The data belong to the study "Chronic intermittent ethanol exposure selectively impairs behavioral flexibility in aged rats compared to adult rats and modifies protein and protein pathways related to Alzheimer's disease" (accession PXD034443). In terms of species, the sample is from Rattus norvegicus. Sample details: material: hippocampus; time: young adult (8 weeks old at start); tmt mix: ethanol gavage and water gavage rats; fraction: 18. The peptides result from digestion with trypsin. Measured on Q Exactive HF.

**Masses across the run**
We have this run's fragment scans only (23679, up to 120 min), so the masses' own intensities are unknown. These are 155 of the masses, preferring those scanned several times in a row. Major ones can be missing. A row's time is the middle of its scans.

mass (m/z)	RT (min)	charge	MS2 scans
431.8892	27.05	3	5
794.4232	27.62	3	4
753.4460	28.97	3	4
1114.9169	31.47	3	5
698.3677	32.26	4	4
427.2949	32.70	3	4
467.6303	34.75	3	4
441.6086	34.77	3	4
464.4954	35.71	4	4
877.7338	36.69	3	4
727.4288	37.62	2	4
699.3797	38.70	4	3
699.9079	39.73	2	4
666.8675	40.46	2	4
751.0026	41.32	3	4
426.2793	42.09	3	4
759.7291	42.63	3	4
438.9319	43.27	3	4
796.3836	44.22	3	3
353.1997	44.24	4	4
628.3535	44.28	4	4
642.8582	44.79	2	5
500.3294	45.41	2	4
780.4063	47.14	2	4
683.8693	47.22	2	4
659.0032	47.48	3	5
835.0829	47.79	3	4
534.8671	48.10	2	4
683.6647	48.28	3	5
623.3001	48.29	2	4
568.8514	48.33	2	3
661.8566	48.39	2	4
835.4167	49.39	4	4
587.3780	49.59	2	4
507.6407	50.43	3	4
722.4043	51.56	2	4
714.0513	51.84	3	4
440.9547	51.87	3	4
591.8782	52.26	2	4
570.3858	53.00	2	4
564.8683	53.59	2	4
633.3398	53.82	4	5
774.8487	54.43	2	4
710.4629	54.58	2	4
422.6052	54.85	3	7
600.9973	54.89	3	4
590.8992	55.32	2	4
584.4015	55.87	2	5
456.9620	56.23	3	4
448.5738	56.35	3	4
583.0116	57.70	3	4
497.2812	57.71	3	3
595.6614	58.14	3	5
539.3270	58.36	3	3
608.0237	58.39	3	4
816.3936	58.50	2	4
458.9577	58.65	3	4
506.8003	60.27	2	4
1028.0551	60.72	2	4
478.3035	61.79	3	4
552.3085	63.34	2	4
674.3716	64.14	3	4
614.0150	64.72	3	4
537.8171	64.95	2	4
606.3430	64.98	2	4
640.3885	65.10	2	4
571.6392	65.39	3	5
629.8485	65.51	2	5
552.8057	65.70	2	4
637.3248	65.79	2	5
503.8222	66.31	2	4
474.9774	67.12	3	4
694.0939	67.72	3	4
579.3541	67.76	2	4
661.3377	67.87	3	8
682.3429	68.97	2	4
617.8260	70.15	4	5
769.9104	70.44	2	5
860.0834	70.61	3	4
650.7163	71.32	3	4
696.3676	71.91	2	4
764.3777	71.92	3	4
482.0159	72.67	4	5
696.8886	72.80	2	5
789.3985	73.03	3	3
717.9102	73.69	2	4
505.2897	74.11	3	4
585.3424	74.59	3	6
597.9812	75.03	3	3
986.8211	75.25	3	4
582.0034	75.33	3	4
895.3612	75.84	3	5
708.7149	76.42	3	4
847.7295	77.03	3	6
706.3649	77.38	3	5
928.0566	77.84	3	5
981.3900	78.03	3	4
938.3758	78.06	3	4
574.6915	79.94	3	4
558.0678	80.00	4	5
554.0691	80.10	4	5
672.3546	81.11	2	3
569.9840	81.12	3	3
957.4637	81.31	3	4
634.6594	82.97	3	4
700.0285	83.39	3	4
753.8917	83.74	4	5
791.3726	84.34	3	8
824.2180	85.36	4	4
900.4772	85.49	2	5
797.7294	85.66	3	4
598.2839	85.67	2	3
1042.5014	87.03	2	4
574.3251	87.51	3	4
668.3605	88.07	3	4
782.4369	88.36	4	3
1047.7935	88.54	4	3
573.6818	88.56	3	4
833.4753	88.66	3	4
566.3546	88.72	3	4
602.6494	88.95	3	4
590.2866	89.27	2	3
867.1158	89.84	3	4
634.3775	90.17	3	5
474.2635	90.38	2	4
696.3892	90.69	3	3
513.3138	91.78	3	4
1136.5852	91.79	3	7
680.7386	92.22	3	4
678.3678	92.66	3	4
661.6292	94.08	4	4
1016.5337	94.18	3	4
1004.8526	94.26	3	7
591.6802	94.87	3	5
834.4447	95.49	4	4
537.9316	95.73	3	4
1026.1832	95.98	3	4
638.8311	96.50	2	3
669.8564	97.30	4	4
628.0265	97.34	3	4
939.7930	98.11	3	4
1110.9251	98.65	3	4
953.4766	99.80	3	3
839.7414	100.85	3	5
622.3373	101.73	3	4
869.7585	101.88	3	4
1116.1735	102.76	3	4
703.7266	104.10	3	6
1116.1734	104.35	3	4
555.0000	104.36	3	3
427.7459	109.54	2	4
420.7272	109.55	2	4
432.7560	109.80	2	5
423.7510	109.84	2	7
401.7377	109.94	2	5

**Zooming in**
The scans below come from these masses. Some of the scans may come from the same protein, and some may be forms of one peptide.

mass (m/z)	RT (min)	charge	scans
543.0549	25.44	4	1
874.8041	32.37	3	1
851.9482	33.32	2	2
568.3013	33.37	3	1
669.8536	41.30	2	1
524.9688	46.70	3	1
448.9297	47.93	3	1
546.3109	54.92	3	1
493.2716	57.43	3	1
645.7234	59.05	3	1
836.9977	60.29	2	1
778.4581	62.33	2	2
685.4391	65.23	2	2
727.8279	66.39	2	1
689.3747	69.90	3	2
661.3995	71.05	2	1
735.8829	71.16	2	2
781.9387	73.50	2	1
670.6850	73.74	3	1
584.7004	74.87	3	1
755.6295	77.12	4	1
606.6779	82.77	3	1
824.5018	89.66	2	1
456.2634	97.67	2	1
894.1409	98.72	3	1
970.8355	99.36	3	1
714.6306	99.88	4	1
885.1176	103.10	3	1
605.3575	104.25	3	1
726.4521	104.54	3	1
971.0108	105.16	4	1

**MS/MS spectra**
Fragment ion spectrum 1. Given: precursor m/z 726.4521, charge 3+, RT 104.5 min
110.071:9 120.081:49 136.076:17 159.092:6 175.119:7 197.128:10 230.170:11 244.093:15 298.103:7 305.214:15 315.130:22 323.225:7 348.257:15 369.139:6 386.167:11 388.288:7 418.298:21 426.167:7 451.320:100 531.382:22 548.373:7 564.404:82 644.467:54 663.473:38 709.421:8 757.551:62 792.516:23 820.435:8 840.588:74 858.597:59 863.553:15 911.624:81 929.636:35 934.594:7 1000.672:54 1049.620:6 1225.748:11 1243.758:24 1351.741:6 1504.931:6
Fragment annotation:
int QD: 244.093
cleaved tag: 305.214
int AQD: 315.130
int AAQD: 386.167
b1+: 418.298
y1+: 451.320
b2+: 531.382
y2+: 564.404
b3+: 644.467
y3+: 663.473
b4+: 757.551
y4+: 792.516
b5-H2O+: 840.588
b5+: 858.597
y5+: 863.553
b6-H2O+: 911.624
b6+: 929.636
y6+: 934.594
b7+: 1000.672
y7+: 1049.620
b9-H2O+: 1225.748
b9+: 1243.758
Hits: {"[TMTpro]-ILLLTAAQDAAEVLK[TMTpro]": "very high"}
Source protein: Torsin-1A-interacting protein 1 (Tor1aip1, Q5PQX1)

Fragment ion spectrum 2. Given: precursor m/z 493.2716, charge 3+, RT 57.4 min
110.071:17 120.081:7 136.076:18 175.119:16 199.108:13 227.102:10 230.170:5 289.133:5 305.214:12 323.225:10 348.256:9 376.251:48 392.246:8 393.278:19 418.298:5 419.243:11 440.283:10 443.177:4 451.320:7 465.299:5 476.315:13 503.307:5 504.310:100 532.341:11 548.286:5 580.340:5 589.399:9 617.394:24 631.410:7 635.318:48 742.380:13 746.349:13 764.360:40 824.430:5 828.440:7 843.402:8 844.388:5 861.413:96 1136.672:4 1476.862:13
Fragment annotation:
y1+: 175.119
int PE-CO: 199.108
int PE: 227.102
y2-NH3+: 289.133
cleaved tag: 305.214
a1+: 348.256
b1+: 376.251
y3+: 419.243
int PESE: 443.177
a2+: 476.315
b2+: 504.310
y4+: 548.286
a3+: 589.399
b3+: 617.394
y5+: 635.318
y6-H2O+: 746.349
y6+: 764.360
y7-H2O+: 843.402
y7-NH3+: 844.388
y7+: 861.413
Hits: {"[TMTpro]-AQLPESELMR": "very high"}
Source protein: Protrudin (Zfyve27, Q6P7B7)

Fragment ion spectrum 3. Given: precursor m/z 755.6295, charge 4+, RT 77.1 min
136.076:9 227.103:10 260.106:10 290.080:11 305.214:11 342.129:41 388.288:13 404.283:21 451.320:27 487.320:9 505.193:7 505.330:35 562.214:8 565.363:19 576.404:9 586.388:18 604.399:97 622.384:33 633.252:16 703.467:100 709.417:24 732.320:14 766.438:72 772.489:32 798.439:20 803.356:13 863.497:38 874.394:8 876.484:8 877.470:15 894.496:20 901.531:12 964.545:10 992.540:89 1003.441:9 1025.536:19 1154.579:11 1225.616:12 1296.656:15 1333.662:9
Fragment annotation:
Imm-Y: 136.076
int EP: 227.103
int VC[Carbamidomethyl]: 260.106
int C[Carbamidomethyl]E: 290.080
cleaved tag: 305.214
int PED: 342.129
b1+: 404.283
y1+: 451.320
b2-H2O+: 487.320
int PEDY: 505.193
b2+: 505.330
int PEDYG: 562.214
y2+: 565.363
a3+: 576.404
b3-H2O+: 586.388
b3+: 604.399
y3+: 622.384
int PEDYGA: 633.252
b4+: 703.467
y4+: 709.417
y5+: 766.438
b5+: 863.497
y6-H2O+: 876.484
y6-NH3+: 877.470
y6+: 894.496
a6+: 964.545
b6+: 992.540
y7+: 1025.536
y8+: 1154.579
y9+: 1225.616
y10+: 1296.656
b9+: 1333.662
Hits: {"[TMTpro]-VTVVC[Carbamidomethyl]EPEDYGAVAAEMQGSGNK[TMTpro]": "very high"}
Source protein: Bifunctional purine biosynthesis protein ATIC (Atic, O35567)

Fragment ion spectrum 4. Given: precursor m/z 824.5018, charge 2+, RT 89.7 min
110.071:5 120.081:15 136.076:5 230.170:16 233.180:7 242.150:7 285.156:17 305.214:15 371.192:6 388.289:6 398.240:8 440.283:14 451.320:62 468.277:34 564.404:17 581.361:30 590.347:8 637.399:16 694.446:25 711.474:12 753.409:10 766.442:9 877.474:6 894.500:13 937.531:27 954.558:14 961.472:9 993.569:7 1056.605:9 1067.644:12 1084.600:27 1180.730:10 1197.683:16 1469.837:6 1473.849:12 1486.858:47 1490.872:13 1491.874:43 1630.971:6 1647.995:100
Fragment annotation:
Imm-F: 120.081
Imm-Y: 136.076
cleaved tag: 305.214
a1+: 440.283
y1+: 451.320
b1+: 468.277
y2+: 564.404
b2+: 581.361
b3+: 694.446
y3+: 711.474
b5+: 937.531
y5+: 954.558
a6+: 1056.605
y6+: 1067.644
b6+: 1084.600
y7+: 1180.730
b7+: 1197.683
precursor+: 1647.995
Hits: {"[TMTpro]-YLLENFIK[TMTpro]": "very high"}
Source protein: Ectonucleoside triphosphate diphosphohydrolase 2 (Entpd2, O35795)

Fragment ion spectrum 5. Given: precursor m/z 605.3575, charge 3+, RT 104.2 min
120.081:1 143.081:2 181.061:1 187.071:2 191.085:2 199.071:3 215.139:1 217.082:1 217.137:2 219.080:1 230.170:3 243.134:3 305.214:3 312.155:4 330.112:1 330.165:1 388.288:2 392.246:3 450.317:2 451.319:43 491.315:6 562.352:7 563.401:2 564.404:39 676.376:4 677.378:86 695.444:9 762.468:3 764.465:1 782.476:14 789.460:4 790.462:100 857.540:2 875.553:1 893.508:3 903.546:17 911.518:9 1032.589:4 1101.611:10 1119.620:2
Fragment annotation:
int AD: 187.071
int SM-CO: 191.085
int ES-H2O: 199.071
int IE-CO: 215.139
int ES: 217.082
int SM: 219.080
int IE: 243.134
cleaved tag: 305.214
int IES-H2O: 312.155
int IES: 330.165
b1+: 392.246
y1+: 451.319
b2+: 491.315
b3+: 562.352
y2+: 564.404
b4+: 677.378
y3+: 695.444
a5+: 762.468
y4-H2O+: 764.465
y4+: 782.476
b5+: 790.462
a6+: 875.553
y5-H2O+: 893.508
b6+: 903.546
y5+: 911.518
b7+: 1032.589
b8-H2O+: 1101.611
b8+: 1119.620
Hits: {"[TMTpro]-SVADLIESMLK[TMTpro]": "very high"}
Source protein: L-lactate dehydrogenase B chain (Ldhb, P42123)

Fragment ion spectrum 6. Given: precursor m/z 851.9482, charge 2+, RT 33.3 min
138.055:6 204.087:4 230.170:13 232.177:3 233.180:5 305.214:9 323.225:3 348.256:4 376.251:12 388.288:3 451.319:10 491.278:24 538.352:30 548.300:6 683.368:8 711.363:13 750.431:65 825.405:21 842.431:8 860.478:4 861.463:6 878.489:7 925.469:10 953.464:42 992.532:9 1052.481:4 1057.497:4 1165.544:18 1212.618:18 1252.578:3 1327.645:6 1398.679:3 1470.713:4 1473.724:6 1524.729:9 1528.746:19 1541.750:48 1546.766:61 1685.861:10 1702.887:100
Fragment annotation:
cleaved tag: 305.214
a1+: 348.256
b1+: 376.251
y1+: 451.319
b2+: 491.278
y2+: 538.352
b3+: 548.300
a4+: 683.368
b4+: 711.363
y4+: 750.431
b5+: 825.405
y5-H2O+: 860.478
y5-NH3+: 861.463
y5+: 878.489
a6+: 925.469
b6+: 953.464
y6+: 992.532
b8+: 1165.544
y8+: 1212.618
b9+: 1252.578
y9+: 1327.645
precursor+: 1702.887
Hits: {"[TMTpro]-ADGYNQPDSK[TMTpro]": "very high"}
Source protein: Heterogeneous nuclear ribonucleoprotein Q (Hnrnpr, Q566E4)

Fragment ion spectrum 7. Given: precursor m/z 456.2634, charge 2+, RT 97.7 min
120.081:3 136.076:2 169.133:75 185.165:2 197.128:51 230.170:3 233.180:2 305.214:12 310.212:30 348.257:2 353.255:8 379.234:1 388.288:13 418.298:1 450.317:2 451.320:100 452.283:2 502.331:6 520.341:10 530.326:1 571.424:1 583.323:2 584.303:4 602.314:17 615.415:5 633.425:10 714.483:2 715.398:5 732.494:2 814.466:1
Fragment annotation: nothing assigned
Hits: no confident match

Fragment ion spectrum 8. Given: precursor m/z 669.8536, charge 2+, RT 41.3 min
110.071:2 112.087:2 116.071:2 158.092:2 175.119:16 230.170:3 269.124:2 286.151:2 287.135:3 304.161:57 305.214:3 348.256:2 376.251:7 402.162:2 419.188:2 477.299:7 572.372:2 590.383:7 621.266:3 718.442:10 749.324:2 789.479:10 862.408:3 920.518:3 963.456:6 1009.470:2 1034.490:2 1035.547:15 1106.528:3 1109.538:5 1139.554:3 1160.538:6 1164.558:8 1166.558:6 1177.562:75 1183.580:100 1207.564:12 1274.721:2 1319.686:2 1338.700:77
Fragment annotation:
Imm-R-NH3: 112.087
y1-NH3+: 158.092
y1+: 175.119
y2-H2O+: 286.151
y2-NH3+: 287.135
y2+: 304.161
cleaved tag: 305.214
a1+: 348.256
b1+: 376.251
y3-NH3+: 402.162
y3+: 419.188
b2+: 477.299
b3-H2O+: 572.372
b3+: 590.383
y5+: 621.266
b4+: 718.442
y6+: 749.324
b5+: 789.479
y7+: 862.408
b6+: 920.518
y8+: 963.456
b7+: 1035.547
precursor+: 1338.700
Hits: {"[TMTpro]-ATLQAMDER": "very high"}
Source protein: Kynurenine--oxoglutarate transaminase 1 (Kyat1, Q08415)

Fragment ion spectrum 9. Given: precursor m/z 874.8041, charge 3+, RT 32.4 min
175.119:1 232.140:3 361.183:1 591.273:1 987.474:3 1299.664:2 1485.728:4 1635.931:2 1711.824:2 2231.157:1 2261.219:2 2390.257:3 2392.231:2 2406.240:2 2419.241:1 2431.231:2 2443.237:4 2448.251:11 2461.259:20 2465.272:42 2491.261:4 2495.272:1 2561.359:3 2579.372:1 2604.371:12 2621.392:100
Fragment annotation:
y1+: 175.119
y2+: 232.140
y3+: 361.183
y5+: 591.273
y9+: 987.474
y12+: 1299.664
y14+: 1485.728
b10+: 1635.931
y16+: 1711.824
y18+: 2231.157
Hits: {"[TMTpro]-SSK[TMTpro]PEGEVGRPLGETEEGR": "high"}
Source protein: Signal-induced proliferation-associated 1 like 3 (Sipa1l3, F1LYG2)

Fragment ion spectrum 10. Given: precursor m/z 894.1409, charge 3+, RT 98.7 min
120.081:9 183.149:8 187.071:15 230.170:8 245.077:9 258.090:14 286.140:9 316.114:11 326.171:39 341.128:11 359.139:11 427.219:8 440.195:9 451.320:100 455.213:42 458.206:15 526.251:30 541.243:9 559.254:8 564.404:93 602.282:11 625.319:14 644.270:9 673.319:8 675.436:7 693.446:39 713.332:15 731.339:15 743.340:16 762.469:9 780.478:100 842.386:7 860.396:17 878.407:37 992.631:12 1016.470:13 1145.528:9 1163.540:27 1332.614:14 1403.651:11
Fragment annotation:
Imm-F: 120.081
b2+: 187.071
int DE: 245.077
int PC[Carbamidomethyl]: 258.090
b3+: 286.140
int DEA: 316.114
int EVP: 326.171
int PC[Carbamidomethyl]T-H2O: 341.128
int PC[Carbamidomethyl]T: 359.139
y1+: 451.320
int PLDE: 455.213
int VPC[Carbamidomethyl]T: 458.206
int PLDEA: 526.251
int PC[Carbamidomethyl]TVT: 559.254
y2+: 564.404
int PLDEAV: 625.319
b6+: 644.270
y3-H2O+: 675.436
y3+: 693.446
b7+: 743.340
y4-H2O+: 762.469
y4+: 780.478
y6+: 992.631
b10+: 1016.470
b11-H2O+: 1145.528
b11+: 1163.540
Hits: {"GEVPC[Carbamidomethyl]TVTTAFPLDEAVLSELK[TMTpro]": "very high"}
Source protein: ATP synthase peripheral stalk subunit OSCP, mitochondrial (Atp5po, Q06647)

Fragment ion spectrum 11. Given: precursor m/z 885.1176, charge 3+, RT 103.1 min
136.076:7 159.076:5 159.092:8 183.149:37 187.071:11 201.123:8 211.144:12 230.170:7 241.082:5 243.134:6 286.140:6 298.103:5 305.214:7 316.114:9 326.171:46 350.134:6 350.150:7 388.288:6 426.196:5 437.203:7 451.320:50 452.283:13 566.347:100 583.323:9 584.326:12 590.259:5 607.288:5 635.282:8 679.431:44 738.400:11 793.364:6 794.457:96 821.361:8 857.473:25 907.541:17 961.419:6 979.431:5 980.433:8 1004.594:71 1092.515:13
Fragment annotation:
Imm-Y: 136.076
int SA: 159.076
Imm-W: 159.092
int PI-CO: 183.149
int GE: 187.071
int PI: 211.144
int LE: 243.134
b3+: 286.140
int EGE-H2O: 298.103
cleaved tag: 305.214
int EGE: 316.114
int PID: 326.171
int GEY: 350.134
int YW: 350.150
y1+: 451.320
y2+: 566.347
a5+: 607.288
b5+: 635.282
y3+: 679.431
a6+: 793.364
y4+: 794.457
b6+: 821.361
y5+: 907.541
b8-H2O+: 961.419
b8+: 979.431
y6+: 1004.594
b9+: 1092.515
Hits: {"VGEYWWSAILEGEEPIDIDK[TMTpro]": "very high"}
Source protein: NudC domain containing 3 (Nudcd3, A0A8I6A4I4)

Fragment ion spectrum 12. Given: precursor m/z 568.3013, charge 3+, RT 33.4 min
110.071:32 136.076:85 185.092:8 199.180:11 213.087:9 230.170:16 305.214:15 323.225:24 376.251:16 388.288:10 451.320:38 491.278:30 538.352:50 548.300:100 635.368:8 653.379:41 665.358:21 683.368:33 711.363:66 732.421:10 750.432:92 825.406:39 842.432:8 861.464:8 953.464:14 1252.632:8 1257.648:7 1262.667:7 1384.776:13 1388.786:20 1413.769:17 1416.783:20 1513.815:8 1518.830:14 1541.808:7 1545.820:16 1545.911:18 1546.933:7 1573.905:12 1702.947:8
The same neutral mass as scan 6, in a different charge state and at about the same time. Shared peaks include scan 6's b2+, b3+, b4+, b5+, b6+, y1+, y2+ and y4+.
Fragment annotation:
Imm-Y: 136.076
int PD-CO: 185.092
int PD: 213.087
cleaved tag: 305.214
b1+: 376.251
y1+: 451.320
b2+: 491.278
y2+: 538.352
b3+: 548.300
y3-H2O+: 635.368
y3+: 653.379
a4+: 683.368
b4+: 711.363
y4-H2O+: 732.421
y4+: 750.432
b5+: 825.406
y5-NH3+: 861.464
b6+: 953.464
Hits: {"[TMTpro]-ADGYNQPDSK[TMTpro]": "very high"}
Source protein: Heterogeneous nuclear ribonucleoprotein Q (Hnrnpr, Q566E4)

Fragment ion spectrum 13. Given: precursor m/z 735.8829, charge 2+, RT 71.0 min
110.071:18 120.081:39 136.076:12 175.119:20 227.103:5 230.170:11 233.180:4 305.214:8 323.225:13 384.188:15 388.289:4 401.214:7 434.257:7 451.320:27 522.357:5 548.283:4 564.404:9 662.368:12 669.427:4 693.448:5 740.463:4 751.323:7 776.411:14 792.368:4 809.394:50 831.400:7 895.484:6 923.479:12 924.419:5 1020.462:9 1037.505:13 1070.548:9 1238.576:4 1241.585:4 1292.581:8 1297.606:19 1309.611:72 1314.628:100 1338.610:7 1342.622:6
Fragment annotation:
Imm-F: 120.081
y1+: 175.119
cleaved tag: 305.214
y3-NH3+: 384.188
y3+: 401.214
b1+: 434.257
y4+: 548.283
b3+: 662.368
b4+: 776.411
y6-NH3+: 792.368
y6+: 809.394
a5+: 895.484
b5+: 923.479
y7+: 924.419
y8+: 1037.505
b6+: 1070.548
Hits: {"[TMTpro]-EIDNFFPER": "very high"}
Source protein: Protein phosphatase Slingshot homolog 3 (Ssh3, Q5XIS1)

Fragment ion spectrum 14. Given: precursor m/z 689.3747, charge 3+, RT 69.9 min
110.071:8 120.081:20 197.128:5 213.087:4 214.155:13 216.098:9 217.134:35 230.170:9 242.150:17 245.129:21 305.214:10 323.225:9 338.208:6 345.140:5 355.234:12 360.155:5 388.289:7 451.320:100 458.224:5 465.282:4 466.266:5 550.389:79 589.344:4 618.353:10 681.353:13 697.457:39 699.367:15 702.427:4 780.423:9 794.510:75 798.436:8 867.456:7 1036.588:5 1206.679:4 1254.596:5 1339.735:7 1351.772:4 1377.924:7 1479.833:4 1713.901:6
Fragment annotation:
Imm-F: 120.081
int DP: 213.087
a2+: 214.155
int SQ: 216.098
int PF-CO: 217.134
b2+: 242.150
int PF: 245.129
cleaved tag: 305.214
b3-NH3+: 338.208
int QTD: 345.140
b3+: 355.234
int DPF: 360.155
y1+: 451.320
int LQTD: 458.224
b4-H2O+: 465.282
b4-NH3+: 466.266
y2+: 550.389
b6-H2O+: 681.353
y3+: 697.457
b6+: 699.367
b7-H2O+: 780.423
y4+: 794.510
b7+: 798.436
b8-H2O+: 867.456
b12-H2O+: 1254.596
Hits: {"QLLQTDVSQGSDPFVK[TMTpro]": "very high"}
Source protein: Synaptotagmin-17 (Syt17, Q62807)

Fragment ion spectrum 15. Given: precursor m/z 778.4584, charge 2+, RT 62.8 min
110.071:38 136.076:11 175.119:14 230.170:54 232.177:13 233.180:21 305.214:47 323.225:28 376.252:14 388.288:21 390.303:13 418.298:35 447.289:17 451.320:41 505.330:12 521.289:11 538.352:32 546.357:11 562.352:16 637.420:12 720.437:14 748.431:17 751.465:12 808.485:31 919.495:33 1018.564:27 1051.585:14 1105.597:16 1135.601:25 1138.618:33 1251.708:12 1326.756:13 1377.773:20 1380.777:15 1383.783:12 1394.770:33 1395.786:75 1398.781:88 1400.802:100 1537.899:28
Fragment annotation:
cleaved tag: 305.214
a1+: 390.303
b1+: 418.298
y1+: 451.320
b2+: 505.330
y2+: 538.352
b3+: 562.352
y3+: 637.420
a4+: 720.437
b4+: 748.431
y4+: 751.465
y5+: 808.485
b6+: 919.495
b7+: 1018.564
y7+: 1051.585
b8+: 1105.597
y8+: 1138.618
Hits: {"[TMTpro]-LSGWGNVSK[TMTpro]": "very high"}
Source protein: GRB10 interacting GYF protein 2 (Gigyf2, A0A096MKC0)

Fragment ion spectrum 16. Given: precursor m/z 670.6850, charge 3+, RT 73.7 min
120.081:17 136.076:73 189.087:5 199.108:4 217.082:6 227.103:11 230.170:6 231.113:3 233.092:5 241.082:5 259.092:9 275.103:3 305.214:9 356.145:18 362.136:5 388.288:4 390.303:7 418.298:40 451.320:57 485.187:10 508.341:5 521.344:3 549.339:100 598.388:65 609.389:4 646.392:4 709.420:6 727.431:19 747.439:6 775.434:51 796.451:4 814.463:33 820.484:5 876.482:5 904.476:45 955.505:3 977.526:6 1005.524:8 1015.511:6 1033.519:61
Fragment annotation:
Imm-F: 120.081
Imm-Y: 136.076
int SE-CO: 189.087
int PE-CO: 199.108
int SE: 217.082
int PE: 227.103
int EE-H2O: 241.082
int EE: 259.092
cleaved tag: 305.214
int PEE: 356.145
a1+: 390.303
b1+: 418.298
y1+: 451.320
int PEEE: 485.187
a2+: 521.344
b2+: 549.339
y2+: 598.388
b3+: 646.392
y3-H2O+: 709.420
y3+: 727.431
a4+: 747.439
b4+: 775.434
y4-H2O+: 796.451
y4+: 814.463
a5+: 876.482
b5+: 904.476
y5+: 977.526
precursor++: 1005.524
b6-H2O+: 1015.511
b6+: 1033.519
Hits: {"[TMTpro]-IMPEEEYSEFK[TMTpro]": "very high"}
Source protein: Ras GTPase-activating protein 1 (Rasa1, P50904)

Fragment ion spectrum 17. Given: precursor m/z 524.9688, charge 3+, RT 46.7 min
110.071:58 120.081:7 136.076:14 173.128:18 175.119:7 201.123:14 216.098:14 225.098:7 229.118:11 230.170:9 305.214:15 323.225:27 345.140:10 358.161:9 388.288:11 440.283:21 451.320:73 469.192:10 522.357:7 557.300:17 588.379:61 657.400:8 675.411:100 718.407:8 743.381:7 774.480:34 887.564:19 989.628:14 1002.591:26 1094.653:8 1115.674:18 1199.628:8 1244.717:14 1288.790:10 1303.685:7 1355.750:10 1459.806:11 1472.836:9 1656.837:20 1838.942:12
Fragment annotation:
Imm-H: 110.071
a2+: 173.128
b2+: 201.123
int SQ: 216.098
int SH: 225.098
int LD: 229.118
cleaved tag: 305.214
int SQE: 345.140
int ELD: 358.161
y1+: 451.320
y2+: 588.379
y3-H2O+: 657.400
y3+: 675.411
y4+: 774.480
y5+: 887.564
y6+: 1002.591
y7+: 1115.674
y8+: 1244.717
y9-NH3+: 1355.750
y10+: 1459.806
Hits: {"LSQELDLVSHK[TMTpro]": "very high"}
Source protein: Nucleobindin-2 (Nucb2, Q9JI85)

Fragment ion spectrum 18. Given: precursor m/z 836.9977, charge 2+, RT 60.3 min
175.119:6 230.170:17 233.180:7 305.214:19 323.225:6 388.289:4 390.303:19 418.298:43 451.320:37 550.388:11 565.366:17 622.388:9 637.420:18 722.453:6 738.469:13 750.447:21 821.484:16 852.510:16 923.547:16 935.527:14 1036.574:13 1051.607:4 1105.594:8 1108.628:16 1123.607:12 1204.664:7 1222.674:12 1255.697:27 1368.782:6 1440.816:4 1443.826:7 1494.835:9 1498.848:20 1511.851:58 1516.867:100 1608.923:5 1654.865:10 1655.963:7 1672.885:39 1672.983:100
Fragment annotation:
cleaved tag: 305.214
a1+: 390.303
b1+: 418.298
y1+: 451.320
y2+: 550.388
b2+: 565.366
b3+: 622.388
y3+: 637.420
a4+: 722.453
y4+: 738.469
b4+: 750.447
b5+: 821.484
y5+: 852.510
y6+: 923.547
b6+: 935.527
b7+: 1036.574
y7+: 1051.607
b8-H2O+: 1105.594
y8+: 1108.628
b8+: 1123.607
b9-H2O+: 1204.664
b9+: 1222.674
y9+: 1255.697
precursor+: 1672.983
Hits: {"[TMTpro]-IFGQANTSVK[TMTpro]": "very high"}
Source protein: Long-chain-fatty-acid--CoA ligase 1 (Acsl1, P18163)

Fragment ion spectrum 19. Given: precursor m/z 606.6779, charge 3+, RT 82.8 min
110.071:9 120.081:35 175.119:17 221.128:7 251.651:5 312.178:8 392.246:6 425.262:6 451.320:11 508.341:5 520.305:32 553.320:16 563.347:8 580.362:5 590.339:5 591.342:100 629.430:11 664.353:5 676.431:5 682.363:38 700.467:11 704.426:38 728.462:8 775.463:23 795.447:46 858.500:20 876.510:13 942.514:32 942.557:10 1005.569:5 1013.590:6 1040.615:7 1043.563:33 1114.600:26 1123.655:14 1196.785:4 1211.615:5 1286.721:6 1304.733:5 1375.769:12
Fragment annotation:
Imm-H: 110.071
Imm-F: 120.081
y1+: 175.119
y2+: 312.178
b1+: 392.246
y3+: 425.262
b2+: 520.305
y4+: 553.320
a3+: 563.347
b3+: 591.342
y5-H2O+: 664.353
a4+: 676.431
y5+: 682.363
b4+: 704.426
b5+: 775.463
y6+: 795.447
b6-H2O+: 858.500
b6+: 876.510
y7+: 942.514
b7-H2O+: 1005.569
y8+: 1043.563
y9+: 1114.600
Hits: {"[TMTpro]-SQALATFLEQLHR": "very high"}
Source protein: Basement membrane-specific heparan sulfate proteoglycan core protein (Lama1, D4A409)

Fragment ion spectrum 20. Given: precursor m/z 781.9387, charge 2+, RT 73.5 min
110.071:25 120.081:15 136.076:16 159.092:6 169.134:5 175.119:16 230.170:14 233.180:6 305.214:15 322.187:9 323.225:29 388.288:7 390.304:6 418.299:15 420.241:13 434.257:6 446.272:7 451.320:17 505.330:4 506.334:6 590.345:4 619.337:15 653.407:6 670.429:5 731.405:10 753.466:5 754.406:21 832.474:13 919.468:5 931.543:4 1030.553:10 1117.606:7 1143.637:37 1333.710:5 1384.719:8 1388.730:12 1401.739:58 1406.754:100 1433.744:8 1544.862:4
Fragment annotation:
y1+: 175.119
cleaved tag: 305.214
b1+: 420.241
y4+: 446.272
a2+: 505.330
b3+: 590.345
y7+: 731.405
b5+: 832.474
b6+: 931.543
y10+: 1030.553
b8+: 1117.606
y11+: 1143.637
Hits: {"[TMTpro]-DLGLEVGELSAR": "very high"}
Source protein: RCG49392 (Pcdhb19, A6J375)

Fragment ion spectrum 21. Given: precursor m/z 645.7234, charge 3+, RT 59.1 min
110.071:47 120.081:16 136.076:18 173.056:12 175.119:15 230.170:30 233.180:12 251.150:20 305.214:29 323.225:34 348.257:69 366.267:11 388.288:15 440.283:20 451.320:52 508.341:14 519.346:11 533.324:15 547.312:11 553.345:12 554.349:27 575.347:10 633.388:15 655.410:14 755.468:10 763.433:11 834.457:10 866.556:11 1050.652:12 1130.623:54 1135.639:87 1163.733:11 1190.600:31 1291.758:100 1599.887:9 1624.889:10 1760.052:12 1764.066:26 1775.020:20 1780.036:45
Fragment annotation:
Imm-F: 120.081
cleaved tag: 305.214
y1+: 451.320
y2+: 508.341
y3+: 655.410
b2+: 866.556
Hits: {"[TMTpro]-K[TMTpro]EMPSVFGK[TMTpro]": "high"}
Source protein: EH domain-containing protein 3 (Ehd3, Q8R491) (or a close relative)

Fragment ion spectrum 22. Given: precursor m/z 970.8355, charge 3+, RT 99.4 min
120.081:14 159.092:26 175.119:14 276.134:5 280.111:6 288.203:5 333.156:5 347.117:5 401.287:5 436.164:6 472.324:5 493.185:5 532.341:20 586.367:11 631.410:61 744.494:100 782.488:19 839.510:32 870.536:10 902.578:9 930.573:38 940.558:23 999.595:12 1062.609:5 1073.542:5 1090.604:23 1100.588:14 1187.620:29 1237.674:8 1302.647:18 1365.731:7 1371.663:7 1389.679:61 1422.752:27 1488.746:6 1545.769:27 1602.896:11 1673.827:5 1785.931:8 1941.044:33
Fragment annotation:
Imm-F: 120.081
Imm-W: 159.092
y1+: 175.119
int FQ: 276.134
y2+: 288.203
int FQG: 333.156
int WC[Carbamidomethyl]: 347.117
y3+: 401.287
int C[Carbamidomethyl]FQ: 436.164
y4+: 472.324
int C[Carbamidomethyl]FQG: 493.185
b3+: 532.341
y5+: 586.367
b4+: 631.410
b5+: 744.494
y7+: 782.488
y8+: 839.510
a6+: 902.578
b6+: 930.573
y9+: 940.558
a7+: 1062.609
b7+: 1090.604
y10+: 1100.588
y11+: 1187.620
b8+: 1237.674
y12+: 1302.647
b9+: 1365.731
y13-H2O+: 1371.663
y13+: 1389.679
b10+: 1422.752
y14+: 1488.746
y15+: 1545.769
y16+: 1673.827
Hits: {"[TMTpro]-GGLVLWC[Carbamidomethyl]FQGVSDSC[Carbamidomethyl]TGPVNALIR": "very high"}
Source protein: Signal recognition particle receptor subunit alpha (Srpra, Q3KRC3)

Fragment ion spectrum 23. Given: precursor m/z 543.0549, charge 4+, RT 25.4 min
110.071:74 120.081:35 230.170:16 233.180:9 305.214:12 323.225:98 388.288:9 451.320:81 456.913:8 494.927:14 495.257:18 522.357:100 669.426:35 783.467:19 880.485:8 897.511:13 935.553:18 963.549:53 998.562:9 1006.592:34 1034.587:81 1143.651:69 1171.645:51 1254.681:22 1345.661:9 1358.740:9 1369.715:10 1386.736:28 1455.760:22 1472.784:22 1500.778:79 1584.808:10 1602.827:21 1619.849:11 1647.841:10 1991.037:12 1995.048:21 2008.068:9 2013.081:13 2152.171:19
Fragment annotation: nothing assigned
Hits: no reliable match

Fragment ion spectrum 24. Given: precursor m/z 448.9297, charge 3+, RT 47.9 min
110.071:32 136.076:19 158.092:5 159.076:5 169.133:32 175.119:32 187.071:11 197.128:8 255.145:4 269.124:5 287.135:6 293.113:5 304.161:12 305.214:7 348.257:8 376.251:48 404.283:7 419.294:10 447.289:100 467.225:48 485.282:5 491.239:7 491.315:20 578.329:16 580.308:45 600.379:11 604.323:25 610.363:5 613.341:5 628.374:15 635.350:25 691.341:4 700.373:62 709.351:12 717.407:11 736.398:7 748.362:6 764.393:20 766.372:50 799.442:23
Fragment annotation:
Imm-H: 110.071
y1-NH3+: 158.092
y1+: 175.119
cleaved tag: 305.214
b1+: 404.283
y4+: 491.239
b2+: 491.315
a3+: 600.379
y5+: 604.323
b3-H2O+: 610.363
b3+: 628.374
y6+: 717.407
Hits: {"[TMTpro]-VSHILNMAR": "very high"}
Source protein: Protein phosphatase Slingshot homolog 3 (Ssh3, Q5XIS1)

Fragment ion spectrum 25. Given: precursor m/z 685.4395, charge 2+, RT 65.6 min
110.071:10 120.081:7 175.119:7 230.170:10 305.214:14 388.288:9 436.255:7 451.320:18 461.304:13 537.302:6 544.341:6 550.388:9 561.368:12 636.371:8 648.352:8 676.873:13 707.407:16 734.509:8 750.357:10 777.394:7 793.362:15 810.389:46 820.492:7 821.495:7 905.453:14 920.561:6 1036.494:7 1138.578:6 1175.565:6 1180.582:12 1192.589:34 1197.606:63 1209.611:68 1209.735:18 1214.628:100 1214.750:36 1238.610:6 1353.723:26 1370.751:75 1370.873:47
Fragment annotation:
cleaved tag: 305.214
b1+: 436.255
y1+: 451.320
b2+: 537.302
y2+: 550.388
b3+: 636.371
b4+: 707.407
y4+: 734.509
b5+: 820.492
Hits: {"[TMTpro]-MTVAIVK[TMTpro]": "high"}
Source protein: Dual specificity mitogen-activated protein kinase kinase 7 (Map2k7, Q4KSH7)

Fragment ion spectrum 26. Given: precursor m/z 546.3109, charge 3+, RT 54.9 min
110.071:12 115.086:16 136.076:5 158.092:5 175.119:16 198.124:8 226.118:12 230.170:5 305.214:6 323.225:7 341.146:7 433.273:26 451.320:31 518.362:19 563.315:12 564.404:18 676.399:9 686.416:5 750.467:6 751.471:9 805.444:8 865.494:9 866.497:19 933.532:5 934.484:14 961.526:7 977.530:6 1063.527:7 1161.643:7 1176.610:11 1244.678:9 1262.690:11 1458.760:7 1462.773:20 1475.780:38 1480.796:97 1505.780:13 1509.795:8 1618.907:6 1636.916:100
Fragment annotation:
y1-NH3+: 158.092
y1+: 175.119
cleaved tag: 305.214
y5+: 563.315
y6+: 676.399
b3-NH3+: 686.416
y7+: 805.444
a5+: 933.532
y8+: 934.484
b5+: 961.526
y9+: 1063.527
b7+: 1161.643
y10+: 1176.610
b8-H2O+: 1244.678
b8+: 1262.690
precursor+: 1636.916
Hits: {"[TMTpro]-RLEEELSTLSR": "very high"}
Source protein: Coiled-coil domain-containing protein 141 (Ccdc141, D3ZEY0)

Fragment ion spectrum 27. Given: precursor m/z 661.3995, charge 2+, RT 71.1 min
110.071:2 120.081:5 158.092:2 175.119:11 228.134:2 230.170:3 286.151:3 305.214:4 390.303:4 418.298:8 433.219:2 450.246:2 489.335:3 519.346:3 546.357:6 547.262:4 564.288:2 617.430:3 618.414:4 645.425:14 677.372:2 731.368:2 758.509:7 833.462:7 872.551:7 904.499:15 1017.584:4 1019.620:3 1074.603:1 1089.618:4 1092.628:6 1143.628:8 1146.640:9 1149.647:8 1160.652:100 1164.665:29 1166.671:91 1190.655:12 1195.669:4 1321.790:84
Fragment annotation:
Imm-F: 120.081
y1-NH3+: 158.092
y1+: 175.119
int AGV: 228.134
y2-NH3+: 286.151
cleaved tag: 305.214
a1+: 390.303
b1+: 418.298
y3-NH3+: 433.219
y3+: 450.246
b2+: 489.335
b3+: 546.357
y4-NH3+: 547.262
y4+: 564.288
a4+: 617.430
b4+: 645.425
y5+: 677.372
b5+: 758.509
y7+: 833.462
b6+: 872.551
y8+: 904.499
b7+: 1019.620
precursor+: 1321.790
Hits: {"[TMTpro]-LAGVINFQR": "very high"}
Source protein: 26S proteasome non-ATPase regulatory subunit 12 (Psmd12, Q5XIC6)

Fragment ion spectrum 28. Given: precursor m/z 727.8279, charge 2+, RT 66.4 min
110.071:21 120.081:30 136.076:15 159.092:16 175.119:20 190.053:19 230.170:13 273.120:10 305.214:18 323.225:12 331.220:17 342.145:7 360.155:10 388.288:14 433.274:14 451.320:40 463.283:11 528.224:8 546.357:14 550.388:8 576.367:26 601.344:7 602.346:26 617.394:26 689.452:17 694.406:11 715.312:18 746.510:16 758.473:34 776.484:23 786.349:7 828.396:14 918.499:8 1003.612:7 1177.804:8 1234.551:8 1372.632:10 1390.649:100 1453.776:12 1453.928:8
Fragment annotation:
Imm-F: 120.081
Imm-W: 159.092
y1+: 175.119
b1+: 190.053
y2+: 331.220
b3-CH4SO+: 360.155
y6-NH3+: 715.312
y7-NH3+: 828.396
Hits: {"[Acetyl]-M[Oxidation]FSWLGNDDRR": "high"}
Source protein: EH domain-containing protein 3 (Ehd3, Q8R491)

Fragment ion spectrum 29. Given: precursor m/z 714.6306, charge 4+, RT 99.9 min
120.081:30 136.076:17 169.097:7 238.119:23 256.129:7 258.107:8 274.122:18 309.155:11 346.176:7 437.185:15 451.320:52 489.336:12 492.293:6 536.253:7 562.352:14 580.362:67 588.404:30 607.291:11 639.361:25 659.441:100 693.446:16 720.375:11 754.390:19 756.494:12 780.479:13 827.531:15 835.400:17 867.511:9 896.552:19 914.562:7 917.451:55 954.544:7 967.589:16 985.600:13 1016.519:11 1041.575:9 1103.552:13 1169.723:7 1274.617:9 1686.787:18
Fragment annotation:
Imm-F: 120.081
Imm-Y: 136.076
int AP: 169.097
int PAS-H2O: 238.119
int PAS: 256.129
b2+: 489.336
y4+: 492.293
b3+: 588.404
y5+: 639.361
b4+: 659.441
y6+: 754.390
b5+: 756.494
b6+: 827.531
b7-H2O+: 896.552
b7+: 914.562
y7+: 917.451
b8-H2O+: 967.589
b8+: 985.600
y8+: 1016.519
y9+: 1103.552
b10+: 1169.723
y11+: 1274.617
y16+: 1686.787
Hits: {"[TMTpro]-ALVAPASALAPGGNSGNSVYDFFLGR": "very high"}
Source protein: Delta(14)-sterol reductase TM7SF2 (Tm7sf2, A6HZC6)

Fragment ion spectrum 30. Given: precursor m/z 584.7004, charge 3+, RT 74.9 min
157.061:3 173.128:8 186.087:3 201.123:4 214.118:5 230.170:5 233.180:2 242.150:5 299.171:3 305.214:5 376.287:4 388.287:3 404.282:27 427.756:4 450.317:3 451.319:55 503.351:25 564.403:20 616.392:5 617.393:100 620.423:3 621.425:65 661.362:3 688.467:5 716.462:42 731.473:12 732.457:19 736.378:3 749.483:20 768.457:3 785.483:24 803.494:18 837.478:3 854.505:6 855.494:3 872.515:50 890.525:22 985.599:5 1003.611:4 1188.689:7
Fragment annotation:
int SL-CO: 173.128
int QG: 186.087
int SL: 201.123
int VN: 214.118
int LQ: 242.150
int LQG: 299.171
cleaved tag: 305.214
a1+: 376.287
b1+: 404.282
y1+: 451.319
b2+: 503.351
y2+: 564.403
b3+: 617.393
y3+: 621.425
a4+: 688.467
b4+: 716.462
y4-H2O+: 731.473
y4-NH3+: 732.457
y4+: 749.483
b5-H2O+: 785.483
b5+: 803.494
b6-H2O+: 872.515
b6+: 890.525
b7-H2O+: 985.599
b7+: 1003.611
b9+: 1188.689
Hits: {"[TMTpro]-VVNVSSLQGLK[TMTpro]": "very high"}
Source protein: Carbonyl reductase [NADPH] 3 (Cbr3, B2GV72)

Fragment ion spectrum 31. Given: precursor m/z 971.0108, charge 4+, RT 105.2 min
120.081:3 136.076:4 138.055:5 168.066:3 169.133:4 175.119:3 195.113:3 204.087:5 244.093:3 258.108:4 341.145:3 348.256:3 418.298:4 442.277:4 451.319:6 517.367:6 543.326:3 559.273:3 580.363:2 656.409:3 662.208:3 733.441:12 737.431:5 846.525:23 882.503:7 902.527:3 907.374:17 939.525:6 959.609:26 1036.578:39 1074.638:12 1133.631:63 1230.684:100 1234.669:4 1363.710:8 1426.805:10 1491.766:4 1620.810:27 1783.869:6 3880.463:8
Fragment annotation:
Imm-Y: 136.076
y1+: 175.119
int PP: 195.113
int NE: 244.093
int EQ: 258.108
int NEP: 341.145
b1+: 418.298
y4+: 442.277
b2+: 517.367
y5+: 543.326
y6+: 656.409
b4+: 733.441
b5+: 846.525
y8+: 882.503
y9+: 939.525
b6+: 959.609
y10+: 1036.578
b7+: 1074.638
y11+: 1133.631
y12+: 1230.684
b8+: 1234.669
b9+: 1363.710
y14+: 1426.805
b10+: 1491.766
b11+: 1620.810
b12+: 1783.869
Hits: {"[TMTpro]-LVSELIDC[Carbamidomethyl]EQEYITTLNEPVPPPGPELTPGLR": "very high"}
Source protein: Rho guanine nucleotide exchange factor 40 (Arhgef40, A0A8I5ZUE2)

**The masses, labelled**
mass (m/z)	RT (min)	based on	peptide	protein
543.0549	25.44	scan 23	unknown	-
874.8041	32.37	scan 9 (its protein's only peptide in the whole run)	[TMTpro]-SSK[TMTpro]PEGEVGRPLGETEEGR	Sipa1l3 (rests on one peptide)
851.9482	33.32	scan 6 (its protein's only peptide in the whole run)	[TMTpro]-ADGYNQPDSK[TMTpro]	Hnrnpr (rests on one peptide)
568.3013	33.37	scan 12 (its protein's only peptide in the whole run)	[TMTpro]-ADGYNQPDSK[TMTpro]	Hnrnpr (rests on one peptide)
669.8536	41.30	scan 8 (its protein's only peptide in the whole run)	[TMTpro]-ATLQAMDER	Kyat1 (rests on one peptide)
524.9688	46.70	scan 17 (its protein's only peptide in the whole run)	LSQELDLVSHK[TMTpro]	Nucb2 (rests on one peptide)
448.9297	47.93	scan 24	[TMTpro]-VSHILNMAR	Ssh3
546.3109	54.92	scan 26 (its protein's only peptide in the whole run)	[TMTpro]-RLEEELSTLSR	Ccdc141 (rests on one peptide)
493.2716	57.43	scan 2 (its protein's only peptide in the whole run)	[TMTpro]-AQLPESELMR	Zfyve27 (rests on one peptide)
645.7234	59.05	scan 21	[TMTpro]-K[TMTpro]EMPSVFGK[TMTpro]	Ehd3 (or a close relative)
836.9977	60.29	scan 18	[TMTpro]-IFGQANTSVK[TMTpro]	Acsl1
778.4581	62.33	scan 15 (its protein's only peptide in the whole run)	[TMTpro]-LSGWGNVSK[TMTpro]	Gigyf2 (rests on one peptide)
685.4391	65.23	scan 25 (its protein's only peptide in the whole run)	[TMTpro]-MTVAIVK[TMTpro]	Map2k7 (rests on one peptide)
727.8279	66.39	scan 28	[Acetyl]-M[Oxidation]FSWLGNDDRR	Ehd3
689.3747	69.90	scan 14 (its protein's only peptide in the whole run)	QLLQTDVSQGSDPFVK[TMTpro]	Syt17 (rests on one peptide)
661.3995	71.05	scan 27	[TMTpro]-LAGVINFQR	Psmd12
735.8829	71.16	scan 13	[TMTpro]-EIDNFFPER	Ssh3
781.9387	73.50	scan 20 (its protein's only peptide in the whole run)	[TMTpro]-DLGLEVGELSAR	Pcdhb19 (rests on one peptide)
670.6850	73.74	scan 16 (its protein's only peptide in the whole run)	[TMTpro]-IMPEEEYSEFK[TMTpro]	Rasa1 (rests on one peptide)
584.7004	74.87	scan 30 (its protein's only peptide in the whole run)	[TMTpro]-VVNVSSLQGLK[TMTpro]	Cbr3 (rests on one peptide)
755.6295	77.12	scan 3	[TMTpro]-VTVVC[Carbamidomethyl]EPEDYGAVAAEMQGSGNK[TMTpro]	Atic
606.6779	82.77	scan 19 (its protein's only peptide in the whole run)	[TMTpro]-SQALATFLEQLHR	Lama1 (rests on one peptide)
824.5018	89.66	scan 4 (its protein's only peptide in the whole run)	[TMTpro]-YLLENFIK[TMTpro]	Entpd2 (rests on one peptide)
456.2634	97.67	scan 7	unknown	-
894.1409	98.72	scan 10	GEVPC[Carbamidomethyl]TVTTAFPLDEAVLSELK[TMTpro]	Atp5po
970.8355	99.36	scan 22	[TMTpro]-GGLVLWC[Carbamidomethyl]FQGVSDSC[Carbamidomethyl]TGPVNALIR	Srpra
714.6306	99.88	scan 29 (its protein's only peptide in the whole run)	[TMTpro]-ALVAPASALAPGGNSGNSVYDFFLGR	Tm7sf2 (rests on one peptide)
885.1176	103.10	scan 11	VGEYWWSAILEGEEPIDIDK[TMTpro]	Nudcd3
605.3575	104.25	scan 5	[TMTpro]-SVADLIESMLK[TMTpro]	Ldhb
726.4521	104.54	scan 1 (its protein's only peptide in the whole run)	[TMTpro]-ILLLTAAQDAAEVLK[TMTpro]	Tor1aip1 (rests on one peptide)
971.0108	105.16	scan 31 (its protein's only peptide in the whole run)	[TMTpro]-LVSELIDC[Carbamidomethyl]EQEYITTLNEPVPPPGPELTPGLR	Arhgef40 (rests on one peptide)

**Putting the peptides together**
- Scans 13 and 24: 2 peptides of Protein phosphatase Slingshot homolog 3 (Ssh3, Q5XIS1). These scans cover residues 352-369 of its 652 residues.
- Scans 21 and 28: 2 peptides of EH domain-containing protein 3 (Ehd3, Q8R491). These scans cover residues 1-11 and 316-324 of its 535 residues. 1 of the peptides could also come from a close relative.